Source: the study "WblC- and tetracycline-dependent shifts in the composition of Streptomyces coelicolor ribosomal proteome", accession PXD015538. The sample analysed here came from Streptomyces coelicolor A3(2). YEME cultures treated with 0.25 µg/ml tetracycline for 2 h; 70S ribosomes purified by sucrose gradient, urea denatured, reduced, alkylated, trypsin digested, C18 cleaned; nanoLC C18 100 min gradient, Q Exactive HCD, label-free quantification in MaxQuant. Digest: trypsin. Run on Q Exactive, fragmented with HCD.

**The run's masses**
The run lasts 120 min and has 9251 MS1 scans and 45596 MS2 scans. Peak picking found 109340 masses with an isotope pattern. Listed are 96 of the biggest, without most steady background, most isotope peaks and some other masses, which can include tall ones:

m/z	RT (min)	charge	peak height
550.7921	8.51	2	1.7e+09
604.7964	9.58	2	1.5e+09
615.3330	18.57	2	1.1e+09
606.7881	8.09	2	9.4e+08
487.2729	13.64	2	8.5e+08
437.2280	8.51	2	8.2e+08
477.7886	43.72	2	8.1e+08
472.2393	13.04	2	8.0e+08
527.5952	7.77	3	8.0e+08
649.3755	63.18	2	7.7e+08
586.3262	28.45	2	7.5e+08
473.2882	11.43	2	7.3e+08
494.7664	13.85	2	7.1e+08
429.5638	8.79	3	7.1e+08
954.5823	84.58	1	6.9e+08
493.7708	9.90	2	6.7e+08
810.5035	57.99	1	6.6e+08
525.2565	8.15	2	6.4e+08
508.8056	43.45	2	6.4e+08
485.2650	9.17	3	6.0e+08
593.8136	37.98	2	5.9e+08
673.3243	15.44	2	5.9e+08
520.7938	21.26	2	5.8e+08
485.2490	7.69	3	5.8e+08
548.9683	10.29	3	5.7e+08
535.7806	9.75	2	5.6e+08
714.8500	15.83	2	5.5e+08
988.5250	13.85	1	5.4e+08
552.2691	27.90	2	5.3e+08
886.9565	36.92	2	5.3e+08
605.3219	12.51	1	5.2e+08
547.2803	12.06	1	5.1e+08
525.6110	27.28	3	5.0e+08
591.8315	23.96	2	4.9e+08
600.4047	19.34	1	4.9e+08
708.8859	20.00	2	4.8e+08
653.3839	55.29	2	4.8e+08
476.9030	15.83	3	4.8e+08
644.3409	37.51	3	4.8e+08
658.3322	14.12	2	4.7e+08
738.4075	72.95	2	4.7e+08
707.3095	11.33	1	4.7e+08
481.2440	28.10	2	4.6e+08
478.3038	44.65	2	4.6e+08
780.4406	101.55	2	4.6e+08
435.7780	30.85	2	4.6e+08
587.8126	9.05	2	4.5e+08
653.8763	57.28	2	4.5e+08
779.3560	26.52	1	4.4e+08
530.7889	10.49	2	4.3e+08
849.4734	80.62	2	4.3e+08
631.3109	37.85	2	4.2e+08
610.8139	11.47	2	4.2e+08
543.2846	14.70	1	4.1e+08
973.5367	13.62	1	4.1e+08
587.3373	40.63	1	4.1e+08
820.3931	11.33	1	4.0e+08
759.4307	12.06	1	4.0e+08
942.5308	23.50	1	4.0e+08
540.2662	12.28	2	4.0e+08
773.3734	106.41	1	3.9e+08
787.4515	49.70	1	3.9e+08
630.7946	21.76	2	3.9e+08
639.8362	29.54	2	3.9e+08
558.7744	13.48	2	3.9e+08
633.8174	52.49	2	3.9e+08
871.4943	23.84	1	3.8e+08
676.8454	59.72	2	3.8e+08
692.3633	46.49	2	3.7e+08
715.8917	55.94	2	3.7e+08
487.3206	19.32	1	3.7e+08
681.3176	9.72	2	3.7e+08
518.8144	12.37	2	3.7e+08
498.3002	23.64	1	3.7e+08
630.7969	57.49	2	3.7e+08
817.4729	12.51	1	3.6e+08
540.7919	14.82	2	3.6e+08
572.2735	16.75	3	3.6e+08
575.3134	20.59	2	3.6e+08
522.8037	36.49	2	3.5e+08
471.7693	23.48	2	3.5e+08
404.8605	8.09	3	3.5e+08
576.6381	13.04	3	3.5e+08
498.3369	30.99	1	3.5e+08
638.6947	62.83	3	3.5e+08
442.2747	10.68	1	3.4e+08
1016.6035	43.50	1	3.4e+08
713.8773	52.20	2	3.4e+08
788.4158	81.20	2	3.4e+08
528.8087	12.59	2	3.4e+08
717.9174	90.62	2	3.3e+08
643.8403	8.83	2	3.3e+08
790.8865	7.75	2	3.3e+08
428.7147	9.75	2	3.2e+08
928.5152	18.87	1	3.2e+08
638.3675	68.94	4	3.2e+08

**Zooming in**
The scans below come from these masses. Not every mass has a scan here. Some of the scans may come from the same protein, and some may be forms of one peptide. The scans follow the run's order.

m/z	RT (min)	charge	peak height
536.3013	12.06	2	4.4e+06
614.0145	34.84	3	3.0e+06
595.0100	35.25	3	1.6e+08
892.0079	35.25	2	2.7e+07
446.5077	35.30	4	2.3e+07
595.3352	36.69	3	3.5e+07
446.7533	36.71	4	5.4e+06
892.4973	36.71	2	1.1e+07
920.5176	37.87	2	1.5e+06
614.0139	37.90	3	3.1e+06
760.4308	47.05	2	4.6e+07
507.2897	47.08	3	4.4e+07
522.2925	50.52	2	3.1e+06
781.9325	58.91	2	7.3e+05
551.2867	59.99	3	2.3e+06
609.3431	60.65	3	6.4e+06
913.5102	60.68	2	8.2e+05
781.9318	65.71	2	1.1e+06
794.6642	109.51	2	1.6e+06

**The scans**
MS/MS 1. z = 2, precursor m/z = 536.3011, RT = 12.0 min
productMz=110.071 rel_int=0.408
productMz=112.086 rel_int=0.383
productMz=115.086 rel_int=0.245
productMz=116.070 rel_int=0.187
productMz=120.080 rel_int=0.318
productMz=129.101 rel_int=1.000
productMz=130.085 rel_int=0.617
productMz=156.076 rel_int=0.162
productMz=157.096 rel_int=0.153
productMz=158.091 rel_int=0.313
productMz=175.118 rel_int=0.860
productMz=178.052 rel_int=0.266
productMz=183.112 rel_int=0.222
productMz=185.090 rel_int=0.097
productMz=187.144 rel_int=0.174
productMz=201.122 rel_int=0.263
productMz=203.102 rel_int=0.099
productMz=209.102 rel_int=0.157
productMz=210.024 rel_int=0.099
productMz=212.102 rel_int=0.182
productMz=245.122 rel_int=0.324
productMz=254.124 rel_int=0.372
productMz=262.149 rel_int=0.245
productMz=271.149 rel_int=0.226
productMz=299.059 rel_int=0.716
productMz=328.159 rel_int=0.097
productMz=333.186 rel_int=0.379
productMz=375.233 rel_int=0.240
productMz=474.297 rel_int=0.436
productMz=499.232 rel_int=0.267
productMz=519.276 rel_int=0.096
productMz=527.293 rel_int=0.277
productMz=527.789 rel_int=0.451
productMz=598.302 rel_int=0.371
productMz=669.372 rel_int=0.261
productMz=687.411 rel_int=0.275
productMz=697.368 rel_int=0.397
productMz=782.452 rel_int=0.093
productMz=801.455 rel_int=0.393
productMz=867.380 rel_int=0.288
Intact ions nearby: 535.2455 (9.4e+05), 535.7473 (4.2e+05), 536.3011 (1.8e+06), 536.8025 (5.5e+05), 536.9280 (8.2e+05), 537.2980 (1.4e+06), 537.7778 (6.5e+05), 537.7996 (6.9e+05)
Call: NRNNVVLSR
Probability correct: 0.99
Next best: none found
Peak identities: imm. R-NH3 = 112.09, y1-NH3 = 158.09, y1 = 175.12, int. LS-H2O = 183.11, int. LS = 201.12, y2-NH3 = 245.12, b2-NH3 = 254.12, y2 = 262.15, b2 = 271.15, int. NNV = 328.16, y3 = 375.23, y4 = 474.30, b4 = 499.23, prec-H2O++ = 527.29, prec-NH3++ = 527.79, b5 = 598.30, a6 = 669.37, y6 = 687.41, b6 = 697.37, y7 = 801.46

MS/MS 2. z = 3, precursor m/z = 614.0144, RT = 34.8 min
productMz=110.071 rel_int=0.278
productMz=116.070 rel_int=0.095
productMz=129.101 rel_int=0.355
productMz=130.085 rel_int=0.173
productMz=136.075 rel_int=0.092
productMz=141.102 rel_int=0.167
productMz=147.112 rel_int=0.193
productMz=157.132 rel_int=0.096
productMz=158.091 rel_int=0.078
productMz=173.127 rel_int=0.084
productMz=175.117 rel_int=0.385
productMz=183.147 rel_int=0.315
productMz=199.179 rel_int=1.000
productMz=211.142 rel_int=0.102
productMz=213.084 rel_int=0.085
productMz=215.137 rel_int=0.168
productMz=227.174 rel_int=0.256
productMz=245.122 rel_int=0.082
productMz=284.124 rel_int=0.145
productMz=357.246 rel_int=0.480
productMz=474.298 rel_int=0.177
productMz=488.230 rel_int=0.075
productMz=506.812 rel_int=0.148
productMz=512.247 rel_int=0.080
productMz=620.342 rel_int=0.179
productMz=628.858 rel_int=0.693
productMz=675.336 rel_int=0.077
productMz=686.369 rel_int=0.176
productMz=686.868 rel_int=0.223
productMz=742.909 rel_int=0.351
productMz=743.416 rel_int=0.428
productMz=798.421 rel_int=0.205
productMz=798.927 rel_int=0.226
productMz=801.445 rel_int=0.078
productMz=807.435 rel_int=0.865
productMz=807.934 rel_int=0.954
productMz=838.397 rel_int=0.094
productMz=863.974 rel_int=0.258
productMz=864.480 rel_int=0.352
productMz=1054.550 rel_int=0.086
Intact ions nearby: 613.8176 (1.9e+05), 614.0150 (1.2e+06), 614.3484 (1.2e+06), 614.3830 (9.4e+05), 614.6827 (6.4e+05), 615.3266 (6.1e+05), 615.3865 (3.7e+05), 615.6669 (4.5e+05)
Against scan 1, the neutral mass is about 768.43 Da heavier. The peaks in common include that scan's y1, y4 and y7.
Call: IIELDK[Carbamidomethyl]NRNNVVLSR
Probability correct: 0.70
Next best: none found
Peak identities: y1-NH3 = 158.09, y1 = 175.12, a2 = 199.18, b2 = 227.17, y2-NH3 = 245.12, y4 = 474.30, y10-NH3++ = 620.34, y10++ = 628.86, y11++ = 686.37, y11++ isotope = 686.87, y12++ = 742.91, y12++ isotope = 743.42, y13-H2O++ = 798.42, y13-NH3++ = 798.93, y7 = 801.45, y13++ = 807.44, y13++ isotope = 807.93, y14++ = 863.97, y14++ isotope = 864.48

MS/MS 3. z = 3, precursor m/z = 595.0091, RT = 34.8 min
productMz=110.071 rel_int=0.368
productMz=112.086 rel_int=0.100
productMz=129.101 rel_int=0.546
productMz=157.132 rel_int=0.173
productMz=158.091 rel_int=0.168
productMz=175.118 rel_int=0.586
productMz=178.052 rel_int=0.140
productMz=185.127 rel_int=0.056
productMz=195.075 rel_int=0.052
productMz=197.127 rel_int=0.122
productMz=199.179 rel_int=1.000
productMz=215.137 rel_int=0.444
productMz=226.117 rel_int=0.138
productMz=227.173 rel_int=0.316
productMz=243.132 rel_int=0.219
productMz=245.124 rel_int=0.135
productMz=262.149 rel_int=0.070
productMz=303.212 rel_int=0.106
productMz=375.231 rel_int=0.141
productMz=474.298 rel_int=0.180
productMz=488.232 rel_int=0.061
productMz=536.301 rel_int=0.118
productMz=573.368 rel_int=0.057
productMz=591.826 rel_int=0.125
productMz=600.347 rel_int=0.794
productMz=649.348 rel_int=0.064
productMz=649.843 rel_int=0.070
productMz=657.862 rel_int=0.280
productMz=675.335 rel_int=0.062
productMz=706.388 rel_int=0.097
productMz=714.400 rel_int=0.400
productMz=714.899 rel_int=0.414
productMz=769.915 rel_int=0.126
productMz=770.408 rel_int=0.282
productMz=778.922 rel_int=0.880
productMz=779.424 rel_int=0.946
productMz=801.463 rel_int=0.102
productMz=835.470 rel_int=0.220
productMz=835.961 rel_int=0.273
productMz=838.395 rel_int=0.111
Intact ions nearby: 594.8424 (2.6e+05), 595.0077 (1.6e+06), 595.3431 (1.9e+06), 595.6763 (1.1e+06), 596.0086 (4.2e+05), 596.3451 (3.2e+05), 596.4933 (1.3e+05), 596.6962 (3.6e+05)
Compared with scan 1, this peptide measures about 711.42 Da heavier. The peaks in common include scan 1's y1, y2, y3, y4 and y7.
Call: IIELDKNRNNVVLSR
Probability correct: 0.99
Next best: none found
Peak identities: imm. R-NH3 = 112.09, y1-NH3 = 158.09, y1 = 175.12, a2 = 199.18, int. IE-CO = 215.14, b2 = 227.17, int. IE = 243.13, y2-NH3 = 245.12, y2 = 262.15, y3 = 375.23, y4 = 474.30, y9++ = 536.30, y5 = 573.37, y10-NH3++ = 591.83, y10++ = 600.35, y11-NH3++ = 649.35, y11++ = 657.86, y12++ = 714.40, y12++ isotope = 714.90, y13-H2O++ = 769.92, y13-NH3++ = 770.41, y13++ = 778.92, y13++ isotope = 779.42, y7 = 801.46, y14++ = 835.47

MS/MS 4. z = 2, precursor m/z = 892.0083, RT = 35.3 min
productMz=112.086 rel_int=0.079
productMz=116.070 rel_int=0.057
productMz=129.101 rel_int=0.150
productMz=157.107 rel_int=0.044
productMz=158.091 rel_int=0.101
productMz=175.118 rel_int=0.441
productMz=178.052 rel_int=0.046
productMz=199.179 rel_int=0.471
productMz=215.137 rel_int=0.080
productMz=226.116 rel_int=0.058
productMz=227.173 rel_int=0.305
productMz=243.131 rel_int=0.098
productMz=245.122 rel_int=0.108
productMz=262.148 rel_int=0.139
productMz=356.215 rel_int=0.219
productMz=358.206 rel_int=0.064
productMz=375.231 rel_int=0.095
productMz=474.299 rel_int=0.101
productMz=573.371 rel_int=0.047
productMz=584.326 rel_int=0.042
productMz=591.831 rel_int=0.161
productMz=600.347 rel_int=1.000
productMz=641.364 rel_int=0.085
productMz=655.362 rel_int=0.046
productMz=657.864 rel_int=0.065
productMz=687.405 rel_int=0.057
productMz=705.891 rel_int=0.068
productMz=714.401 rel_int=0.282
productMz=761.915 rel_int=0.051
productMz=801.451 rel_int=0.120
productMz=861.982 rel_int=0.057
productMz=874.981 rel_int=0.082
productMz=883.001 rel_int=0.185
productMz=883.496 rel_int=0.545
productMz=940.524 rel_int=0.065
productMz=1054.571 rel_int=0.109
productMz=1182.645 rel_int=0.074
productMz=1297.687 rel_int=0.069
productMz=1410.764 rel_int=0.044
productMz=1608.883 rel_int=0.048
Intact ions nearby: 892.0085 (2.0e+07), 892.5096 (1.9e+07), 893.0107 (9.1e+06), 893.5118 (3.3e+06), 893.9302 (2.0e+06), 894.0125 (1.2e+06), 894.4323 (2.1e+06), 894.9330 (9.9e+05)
Same neutral mass as scan 3, in a different charge state. Recurring here: that scan's y2, y3, y4, y5, y7, y10++, y11++ and y12++.
Call: IIELDKNRNNVVLSR
Probability correct: 0.99
Next best: none found
Peak identities: imm. R-NH3 = 112.09, y1-H2O = 157.11, y1-NH3 = 158.09, y1 = 175.12, a2 = 199.18, int. IE-CO = 215.14, b2 = 227.17, int. IE = 243.13, y2-NH3 = 245.12, y2 = 262.15, b3 = 356.22, y3-NH3 = 358.21, y3 = 375.23, y4 = 474.30, y5 = 573.37, b5 = 584.33, y10-NH3++ = 591.83, y10++ = 600.35, b11++ = 655.36, y11++ = 657.86, y6 = 687.41, y12-NH3++ = 705.89, y12++ = 714.40, y7 = 801.45, prec-H2O++ = 883.00, prec-NH3++ = 883.50, y8-NH3 = 940.52, y9-NH3 = 1054.57, y11-NH3 = 1297.69, y12-NH3 = 1410.76, b14 = 1608.88

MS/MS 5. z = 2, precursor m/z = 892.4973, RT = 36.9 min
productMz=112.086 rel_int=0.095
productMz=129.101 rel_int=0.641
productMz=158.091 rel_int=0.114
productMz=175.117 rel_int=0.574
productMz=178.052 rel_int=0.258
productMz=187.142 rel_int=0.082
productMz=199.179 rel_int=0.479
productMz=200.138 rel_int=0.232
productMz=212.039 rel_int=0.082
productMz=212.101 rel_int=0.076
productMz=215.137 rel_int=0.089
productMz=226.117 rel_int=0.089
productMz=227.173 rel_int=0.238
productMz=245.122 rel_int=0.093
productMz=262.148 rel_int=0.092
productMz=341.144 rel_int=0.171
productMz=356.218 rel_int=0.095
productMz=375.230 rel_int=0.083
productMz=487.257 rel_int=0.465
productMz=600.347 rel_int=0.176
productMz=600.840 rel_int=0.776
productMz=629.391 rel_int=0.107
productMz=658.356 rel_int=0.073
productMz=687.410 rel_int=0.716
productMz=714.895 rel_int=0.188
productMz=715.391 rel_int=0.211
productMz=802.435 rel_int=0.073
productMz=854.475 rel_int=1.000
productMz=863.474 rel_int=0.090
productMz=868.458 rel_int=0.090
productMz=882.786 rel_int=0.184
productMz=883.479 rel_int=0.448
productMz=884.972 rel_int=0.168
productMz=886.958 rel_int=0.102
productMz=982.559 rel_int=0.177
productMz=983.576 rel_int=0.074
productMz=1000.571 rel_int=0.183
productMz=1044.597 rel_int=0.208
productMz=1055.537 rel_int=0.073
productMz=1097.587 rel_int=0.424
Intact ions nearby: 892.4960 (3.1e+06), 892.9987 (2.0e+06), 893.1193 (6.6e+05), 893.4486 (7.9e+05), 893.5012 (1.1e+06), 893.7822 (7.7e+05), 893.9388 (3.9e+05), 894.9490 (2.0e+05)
Against scan 3, this peptide measures about 0.97 Da heavier. Recurring here: scan 3's b2, y1, y2 and y3. Moved by the same mass, divided by the ion's charge: that scan's y7 to 802.44, y10++ to 600.84, y11++ to 658.36, y12++ to 714.90.
Call: IIELDKNRN[Deamidated]NVVLSR
Probability correct: 0.99
Next best: none found
Peak identities: imm. R-NH3 = 112.09, y1-NH3 = 158.09, y1 = 175.12, a2 = 199.18, b2 = 227.17, y2-NH3 = 245.12, y2 = 262.15, b3 = 356.22, y3 = 375.23, y10++ = 600.84, y11++ = 658.36, y6 = 687.41, y12++ = 714.90, y12++ isotope = 715.39, y7 = 802.44, b8 = 982.56, b9 = 1097.59

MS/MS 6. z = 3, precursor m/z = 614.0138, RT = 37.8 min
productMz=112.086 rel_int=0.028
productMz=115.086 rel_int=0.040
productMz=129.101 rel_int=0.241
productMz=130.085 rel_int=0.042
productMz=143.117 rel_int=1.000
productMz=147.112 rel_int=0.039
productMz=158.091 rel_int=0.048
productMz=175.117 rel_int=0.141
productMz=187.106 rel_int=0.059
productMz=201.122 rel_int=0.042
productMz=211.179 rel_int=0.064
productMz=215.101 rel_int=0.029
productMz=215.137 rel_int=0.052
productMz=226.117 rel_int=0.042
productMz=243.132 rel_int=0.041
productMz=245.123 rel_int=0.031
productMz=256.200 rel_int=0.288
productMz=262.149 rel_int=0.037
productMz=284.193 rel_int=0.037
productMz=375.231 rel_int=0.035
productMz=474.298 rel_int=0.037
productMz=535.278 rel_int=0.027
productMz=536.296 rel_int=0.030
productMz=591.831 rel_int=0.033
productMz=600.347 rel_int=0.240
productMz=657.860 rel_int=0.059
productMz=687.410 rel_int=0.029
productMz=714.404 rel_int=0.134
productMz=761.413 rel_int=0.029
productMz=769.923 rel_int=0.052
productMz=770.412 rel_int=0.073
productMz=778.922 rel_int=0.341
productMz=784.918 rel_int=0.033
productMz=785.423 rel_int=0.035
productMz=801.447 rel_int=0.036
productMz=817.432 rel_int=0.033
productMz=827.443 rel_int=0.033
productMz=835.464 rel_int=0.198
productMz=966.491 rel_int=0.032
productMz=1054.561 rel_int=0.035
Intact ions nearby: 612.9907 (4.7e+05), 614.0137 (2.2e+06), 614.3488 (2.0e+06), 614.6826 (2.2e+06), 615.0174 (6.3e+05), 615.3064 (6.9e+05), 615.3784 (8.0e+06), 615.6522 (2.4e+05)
Compared with scan 3, the neutral mass is about 57.01 Da heavier. The peaks in common include that scan's y4, y7, y9++, y10++, y11++, y12++, y13++ and y14++. Shifted by that mass: scan 3's b2 to 284.19.
Call: [Carbamidomethyl]-IIELDKNRNNVVLSR
Probability correct: 0.90
Next best: none found
Peak identities: imm. R-NH3 = 112.09, a1 = 143.12, y1-NH3 = 158.09, y1 = 175.12, int. LS = 201.12, int. IE-CO = 215.14, int. IE = 243.13, y2-NH3 = 245.12, a2 = 256.20, y2 = 262.15, b2 = 284.19, y3 = 375.23, y4 = 474.30, y9++ = 536.30, y10-NH3++ = 591.83, y10++ = 600.35, y11++ = 657.86, y6 = 687.41, y12++ = 714.40, y13-H2O++ = 769.92, y13-NH3++ = 770.41, y13++ = 778.92, y7 = 801.45, y14++ = 835.46, y9-NH3 = 1054.56

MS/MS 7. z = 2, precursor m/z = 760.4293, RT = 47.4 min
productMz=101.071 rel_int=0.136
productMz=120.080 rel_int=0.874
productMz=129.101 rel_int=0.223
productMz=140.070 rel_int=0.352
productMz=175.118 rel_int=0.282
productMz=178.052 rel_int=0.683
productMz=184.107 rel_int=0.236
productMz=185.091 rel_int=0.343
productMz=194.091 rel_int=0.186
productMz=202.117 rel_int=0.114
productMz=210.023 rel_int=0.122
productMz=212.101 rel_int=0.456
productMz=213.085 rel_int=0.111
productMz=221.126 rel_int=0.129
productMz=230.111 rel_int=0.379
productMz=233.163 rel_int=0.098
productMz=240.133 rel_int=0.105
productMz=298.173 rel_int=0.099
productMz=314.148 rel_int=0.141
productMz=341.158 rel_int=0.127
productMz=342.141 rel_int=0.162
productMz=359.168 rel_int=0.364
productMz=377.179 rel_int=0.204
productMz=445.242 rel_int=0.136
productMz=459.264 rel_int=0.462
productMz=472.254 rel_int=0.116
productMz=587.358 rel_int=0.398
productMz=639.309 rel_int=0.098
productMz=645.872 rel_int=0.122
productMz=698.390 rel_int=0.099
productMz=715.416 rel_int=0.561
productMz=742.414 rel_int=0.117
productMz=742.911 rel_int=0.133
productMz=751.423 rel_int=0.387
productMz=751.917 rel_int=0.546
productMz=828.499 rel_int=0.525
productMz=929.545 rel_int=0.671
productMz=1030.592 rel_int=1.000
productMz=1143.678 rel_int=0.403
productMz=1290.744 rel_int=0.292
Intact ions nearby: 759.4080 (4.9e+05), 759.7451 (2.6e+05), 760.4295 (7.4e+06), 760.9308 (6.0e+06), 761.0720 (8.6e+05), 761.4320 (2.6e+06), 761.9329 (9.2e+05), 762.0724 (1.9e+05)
Call: QTFLTTLQKGQVR
Probability correct: 0.99
Next best: none found
Peak identities: a1 = 101.07, imm. F = 120.08, y1 = 175.12, a2 = 202.12, b2-H2O = 212.10, b2-NH3 = 213.09, b2 = 230.11, b3-H2O = 359.17, b3 = 377.18, y4 = 459.26, b4-H2O = 472.25, y5 = 587.36, y11++ = 645.87, y6-NH3 = 698.39, y6 = 715.42, prec-H2O++ = 751.42, prec-NH3++ = 751.92, y7 = 828.50, y8 = 929.55, y9 = 1030.59, y10 = 1143.68, y11 = 1290.74

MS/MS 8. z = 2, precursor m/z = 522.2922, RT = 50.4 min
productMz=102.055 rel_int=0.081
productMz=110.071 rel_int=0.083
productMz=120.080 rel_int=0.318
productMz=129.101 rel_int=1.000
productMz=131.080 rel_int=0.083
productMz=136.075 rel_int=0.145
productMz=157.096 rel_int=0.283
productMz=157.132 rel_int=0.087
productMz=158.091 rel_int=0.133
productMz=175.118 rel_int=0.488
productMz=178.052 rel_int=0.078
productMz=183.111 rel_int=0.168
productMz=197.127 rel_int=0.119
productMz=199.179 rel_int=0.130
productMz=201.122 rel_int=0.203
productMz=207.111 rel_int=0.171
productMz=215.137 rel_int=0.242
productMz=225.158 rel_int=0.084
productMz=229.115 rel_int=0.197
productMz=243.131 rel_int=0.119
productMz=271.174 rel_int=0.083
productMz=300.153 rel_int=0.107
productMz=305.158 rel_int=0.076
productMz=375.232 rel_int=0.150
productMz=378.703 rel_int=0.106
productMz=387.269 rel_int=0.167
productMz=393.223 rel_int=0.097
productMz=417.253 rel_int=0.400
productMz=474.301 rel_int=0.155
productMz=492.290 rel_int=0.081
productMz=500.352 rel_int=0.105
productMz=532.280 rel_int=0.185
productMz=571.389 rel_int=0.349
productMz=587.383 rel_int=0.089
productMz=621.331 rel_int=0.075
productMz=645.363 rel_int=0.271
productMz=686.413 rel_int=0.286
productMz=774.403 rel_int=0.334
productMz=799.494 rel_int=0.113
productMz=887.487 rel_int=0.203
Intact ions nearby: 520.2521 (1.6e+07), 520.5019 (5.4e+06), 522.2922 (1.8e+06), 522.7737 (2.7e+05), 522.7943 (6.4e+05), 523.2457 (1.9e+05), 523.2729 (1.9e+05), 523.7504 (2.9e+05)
Call: [Carbamyl]-IIELDKNR
Probability correct: 0.90
Next best: none found
Peak identities: imm. E = 102.06, a1 = 129.10, b1 = 157.10, y1-NH3 = 158.09, y1 = 175.12, int. LD-CO = 201.12, int. IE-CO = 215.14, int. LD = 229.12, int. IE = 243.13, y6-H2O++ = 378.70, y3 = 417.25, y4 = 532.28, y5 = 645.36, y6 = 774.40, y7 = 887.49

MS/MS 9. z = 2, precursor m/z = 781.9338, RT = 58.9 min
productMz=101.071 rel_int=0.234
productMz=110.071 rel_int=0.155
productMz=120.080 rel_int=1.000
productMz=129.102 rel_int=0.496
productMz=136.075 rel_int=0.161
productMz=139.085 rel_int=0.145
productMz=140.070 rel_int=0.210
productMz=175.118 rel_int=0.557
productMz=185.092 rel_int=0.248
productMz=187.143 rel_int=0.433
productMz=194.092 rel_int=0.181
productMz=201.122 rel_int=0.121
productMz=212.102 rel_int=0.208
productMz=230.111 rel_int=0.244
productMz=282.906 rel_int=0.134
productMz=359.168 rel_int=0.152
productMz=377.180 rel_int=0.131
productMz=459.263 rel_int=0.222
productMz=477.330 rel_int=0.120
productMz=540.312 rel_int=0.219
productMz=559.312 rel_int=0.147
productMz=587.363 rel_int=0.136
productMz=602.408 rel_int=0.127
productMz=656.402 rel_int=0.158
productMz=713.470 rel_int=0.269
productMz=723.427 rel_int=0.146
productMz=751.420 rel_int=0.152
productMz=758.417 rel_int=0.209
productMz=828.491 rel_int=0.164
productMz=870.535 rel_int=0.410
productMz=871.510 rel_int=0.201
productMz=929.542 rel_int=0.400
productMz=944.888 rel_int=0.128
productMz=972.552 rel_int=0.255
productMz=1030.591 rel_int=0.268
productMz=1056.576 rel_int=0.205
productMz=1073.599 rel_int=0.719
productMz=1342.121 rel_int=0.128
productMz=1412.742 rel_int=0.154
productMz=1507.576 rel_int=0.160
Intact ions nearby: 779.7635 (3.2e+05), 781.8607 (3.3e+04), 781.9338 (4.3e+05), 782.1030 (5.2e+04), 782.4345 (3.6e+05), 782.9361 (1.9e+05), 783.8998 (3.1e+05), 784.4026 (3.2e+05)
Against scan 7, the neutral mass is about 43.01 Da heavier. The peaks in common include that scan's b2, b3, y1 and y4. Shifted by that mass: that scan's y6 to 758.42, y7 to 871.51, y8 to 972.55, y9 to 1073.60.
Call: QTFLTTLQK[Carbamyl]GQVR
Probability correct: 0.55
Next best: none found
Peak identities: a1 = 101.07, imm. F = 120.08, y1 = 175.12, b2-H2O = 212.10, b2 = 230.11, b3-H2O = 359.17, b3 = 377.18, y4 = 459.26, y6 = 758.42, y7 = 871.51, y8 = 972.55, y9-NH3 = 1056.58, y9 = 1073.60

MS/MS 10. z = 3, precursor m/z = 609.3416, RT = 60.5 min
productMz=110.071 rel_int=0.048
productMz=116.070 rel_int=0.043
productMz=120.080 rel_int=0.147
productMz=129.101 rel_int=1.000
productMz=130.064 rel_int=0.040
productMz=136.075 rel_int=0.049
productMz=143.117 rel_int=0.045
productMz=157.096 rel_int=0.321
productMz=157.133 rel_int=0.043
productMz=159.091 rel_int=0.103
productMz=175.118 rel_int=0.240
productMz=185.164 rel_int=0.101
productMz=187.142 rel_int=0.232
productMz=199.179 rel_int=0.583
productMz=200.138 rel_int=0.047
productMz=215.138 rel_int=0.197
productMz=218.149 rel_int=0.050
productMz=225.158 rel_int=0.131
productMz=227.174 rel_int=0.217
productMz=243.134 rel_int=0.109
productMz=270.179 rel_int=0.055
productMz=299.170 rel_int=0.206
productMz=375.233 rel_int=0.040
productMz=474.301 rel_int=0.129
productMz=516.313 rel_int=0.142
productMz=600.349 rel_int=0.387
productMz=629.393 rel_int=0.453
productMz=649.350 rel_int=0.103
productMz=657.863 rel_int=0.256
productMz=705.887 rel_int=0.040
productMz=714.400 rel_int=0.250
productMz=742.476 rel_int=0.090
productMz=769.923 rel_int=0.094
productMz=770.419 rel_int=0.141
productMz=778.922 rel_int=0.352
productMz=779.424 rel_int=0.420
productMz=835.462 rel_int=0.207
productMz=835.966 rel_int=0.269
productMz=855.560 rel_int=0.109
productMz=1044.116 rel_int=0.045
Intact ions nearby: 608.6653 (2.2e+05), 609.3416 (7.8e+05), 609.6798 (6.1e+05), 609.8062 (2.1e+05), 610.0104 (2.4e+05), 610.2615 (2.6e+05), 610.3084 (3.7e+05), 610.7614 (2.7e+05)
Relative to scan 6, this peptide measures about 14.02 Da lighter. Recurring here: scan 6's y1, y3, y4, y10++, y11++, y12++, y13++ and y14++. Shifted by that mass: that scan's b2 to 270.18.
Call: [Carbamyl]-IIELDKNRNNVVLSR
Probability correct: 0.85
Next best: none found
Peak identities: a1 = 129.10, b1 = 157.10, y1 = 175.12, int. IE-CO = 215.14, int. IE = 243.13, b2 = 270.18, y3 = 375.23, y4 = 474.30, y10++ = 600.35, y11-NH3++ = 649.35, y11++ = 657.86, y12-NH3++ = 705.89, y12++ = 714.40, y13-H2O++ = 769.92, y13-NH3++ = 770.42, y13++ = 778.92, y13++ isotope = 779.42, y14++ = 835.46, y14++ isotope = 835.97

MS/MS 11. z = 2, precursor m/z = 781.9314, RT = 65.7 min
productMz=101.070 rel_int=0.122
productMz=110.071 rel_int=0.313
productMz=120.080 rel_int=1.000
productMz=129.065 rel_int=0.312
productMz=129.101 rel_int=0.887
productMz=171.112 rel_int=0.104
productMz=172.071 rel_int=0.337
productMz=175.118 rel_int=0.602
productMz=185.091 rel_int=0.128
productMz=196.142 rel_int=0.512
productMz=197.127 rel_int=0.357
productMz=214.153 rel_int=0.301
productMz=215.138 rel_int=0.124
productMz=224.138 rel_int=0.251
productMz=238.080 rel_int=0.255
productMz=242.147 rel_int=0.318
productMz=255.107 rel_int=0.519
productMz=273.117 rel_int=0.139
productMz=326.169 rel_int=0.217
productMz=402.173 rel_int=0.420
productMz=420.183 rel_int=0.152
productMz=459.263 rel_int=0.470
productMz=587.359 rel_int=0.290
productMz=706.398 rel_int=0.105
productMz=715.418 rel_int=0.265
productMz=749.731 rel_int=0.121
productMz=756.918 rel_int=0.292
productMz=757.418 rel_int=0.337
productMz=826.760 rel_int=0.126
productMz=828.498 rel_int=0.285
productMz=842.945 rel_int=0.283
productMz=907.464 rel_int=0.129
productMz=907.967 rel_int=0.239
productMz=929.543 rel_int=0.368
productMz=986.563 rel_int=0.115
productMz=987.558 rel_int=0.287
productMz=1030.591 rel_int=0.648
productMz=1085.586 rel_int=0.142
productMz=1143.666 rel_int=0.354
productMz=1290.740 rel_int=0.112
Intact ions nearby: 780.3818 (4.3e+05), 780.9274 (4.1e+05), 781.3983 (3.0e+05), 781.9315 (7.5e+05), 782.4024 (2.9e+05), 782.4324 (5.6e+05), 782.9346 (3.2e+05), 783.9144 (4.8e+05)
Against scan 7, the neutral mass is about 43.00 Da heavier. The peaks in common include that scan's y4, y5, y6, y7, y8, y9, y10 and y11. Moved by the same mass: scan 7's b2 to 273.12, b3 to 420.18.
Call: [Carbamyl]-QTFLTTLQKGQVR
Probability correct: 0.90
Next best: none found
Peak identities: imm. Q = 101.07, imm. F = 120.08, b1 = 172.07, y1 = 175.12, int. LT-H2O = 197.13, int. LQ-CO = 214.15, int. LT = 215.14, int. LQ = 242.15, b2-H2O = 255.11, b2 = 273.12, b3-H2O = 402.17, b3 = 420.18, y4 = 459.26, y5 = 587.36, y6 = 715.42, y7 = 828.50, y8 = 929.54, y9 = 1030.59, y10 = 1143.67, y11 = 1290.74

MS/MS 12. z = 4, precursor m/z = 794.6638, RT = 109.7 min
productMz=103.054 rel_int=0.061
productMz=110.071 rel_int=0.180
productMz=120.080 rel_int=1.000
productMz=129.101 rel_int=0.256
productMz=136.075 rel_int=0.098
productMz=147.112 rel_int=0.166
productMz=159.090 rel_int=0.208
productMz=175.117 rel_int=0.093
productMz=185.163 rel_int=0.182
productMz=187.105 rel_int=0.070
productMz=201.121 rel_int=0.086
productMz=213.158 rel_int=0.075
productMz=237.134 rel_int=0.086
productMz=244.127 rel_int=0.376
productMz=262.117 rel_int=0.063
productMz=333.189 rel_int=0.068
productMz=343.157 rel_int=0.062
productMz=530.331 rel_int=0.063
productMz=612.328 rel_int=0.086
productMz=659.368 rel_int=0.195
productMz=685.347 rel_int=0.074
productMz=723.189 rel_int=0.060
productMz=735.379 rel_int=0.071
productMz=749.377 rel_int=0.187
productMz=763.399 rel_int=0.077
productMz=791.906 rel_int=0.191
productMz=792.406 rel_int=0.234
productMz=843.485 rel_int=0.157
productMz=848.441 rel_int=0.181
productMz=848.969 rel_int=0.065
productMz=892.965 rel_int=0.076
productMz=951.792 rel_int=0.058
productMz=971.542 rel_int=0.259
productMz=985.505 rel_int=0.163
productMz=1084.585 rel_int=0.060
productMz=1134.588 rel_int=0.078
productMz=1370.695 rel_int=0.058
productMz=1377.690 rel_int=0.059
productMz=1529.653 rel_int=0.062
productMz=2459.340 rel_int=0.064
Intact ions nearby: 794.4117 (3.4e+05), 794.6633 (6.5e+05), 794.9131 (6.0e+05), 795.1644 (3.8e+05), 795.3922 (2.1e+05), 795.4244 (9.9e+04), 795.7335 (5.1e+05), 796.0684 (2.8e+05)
Call: SGVVSSIVNFGAFVDLGGVDGLVHVSELSWK selected as M+1
Probability correct: 0.90
Next best: none found
Peak identities: imm. H = 110.07, imm. F = 120.08, y1-H2O = 129.10, y1 = 147.11, imm. W = 159.09, int. IV-CO = 185.16, int. VS = 187.11, int. SI = 201.12, int. IV = 213.16, int. VH = 237.13, b3 = 244.13, int. NF = 262.12, y2 = 333.19, int. DLGG = 343.16, b7-H2O = 612.33, y12++ = 685.35, y6 = 749.38, y14++ = 763.40, y15++ = 791.91, y15++ isotope = 792.41, y7 = 848.44, y8 = 985.51, y9 = 1084.59

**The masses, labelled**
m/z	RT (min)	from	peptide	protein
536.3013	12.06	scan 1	NRNNVVLSR	rpsA
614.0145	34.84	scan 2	IIELDK[Carbamidomethyl]NRNNVVLSR (uncertain)	rpsA, if the peptide is right
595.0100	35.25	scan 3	IIELDKNRNNVVLSR	rpsA
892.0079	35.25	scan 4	IIELDKNRNNVVLSR	rpsA
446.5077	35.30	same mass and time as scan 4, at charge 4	IIELDKNRNNVVLSR	rpsA
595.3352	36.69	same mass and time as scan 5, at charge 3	IIELDKNRN[Deamidated]NVVLSR	rpsA
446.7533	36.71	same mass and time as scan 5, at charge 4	IIELDKNRN[Deamidated]NVVLSR	rpsA
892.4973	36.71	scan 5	IIELDKNRN[Deamidated]NVVLSR	rpsA
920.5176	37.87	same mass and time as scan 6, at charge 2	[Carbamidomethyl]-IIELDKNRNNVVLSR	rpsA
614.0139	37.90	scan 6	[Carbamidomethyl]-IIELDKNRNNVVLSR	rpsA
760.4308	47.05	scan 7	QTFLTTLQKGQVR	rpsA
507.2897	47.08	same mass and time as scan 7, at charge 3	QTFLTTLQKGQVR	rpsA
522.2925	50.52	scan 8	[Carbamyl]-IIELDKNR	rpsA
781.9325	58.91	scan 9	QTFLTTLQK[Carbamyl]GQVR (uncertain)	rpsA, if the peptide is right
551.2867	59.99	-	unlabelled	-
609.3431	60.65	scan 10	[Carbamyl]-IIELDKNRNNVVLSR	rpsA
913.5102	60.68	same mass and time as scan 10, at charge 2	[Carbamyl]-IIELDKNRNNVVLSR	rpsA
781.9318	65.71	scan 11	[Carbamyl]-QTFLTTLQKGQVR	rpsA
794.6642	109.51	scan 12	SGVVSSIVNFGAFVDLGGVDGLVHVSELSWK selected as M+1	rpsA

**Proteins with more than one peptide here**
- Scans 1, 3, 4, 5, 6, 7, 8, 10, 11 and 12: 5 peptides of Small ribosomal subunit protein bS1 (rpsA, Q9S2K5). These scans cover residues 176-190 and 203-246 of its 502 residues. Scans 2 and 9 may belong here too.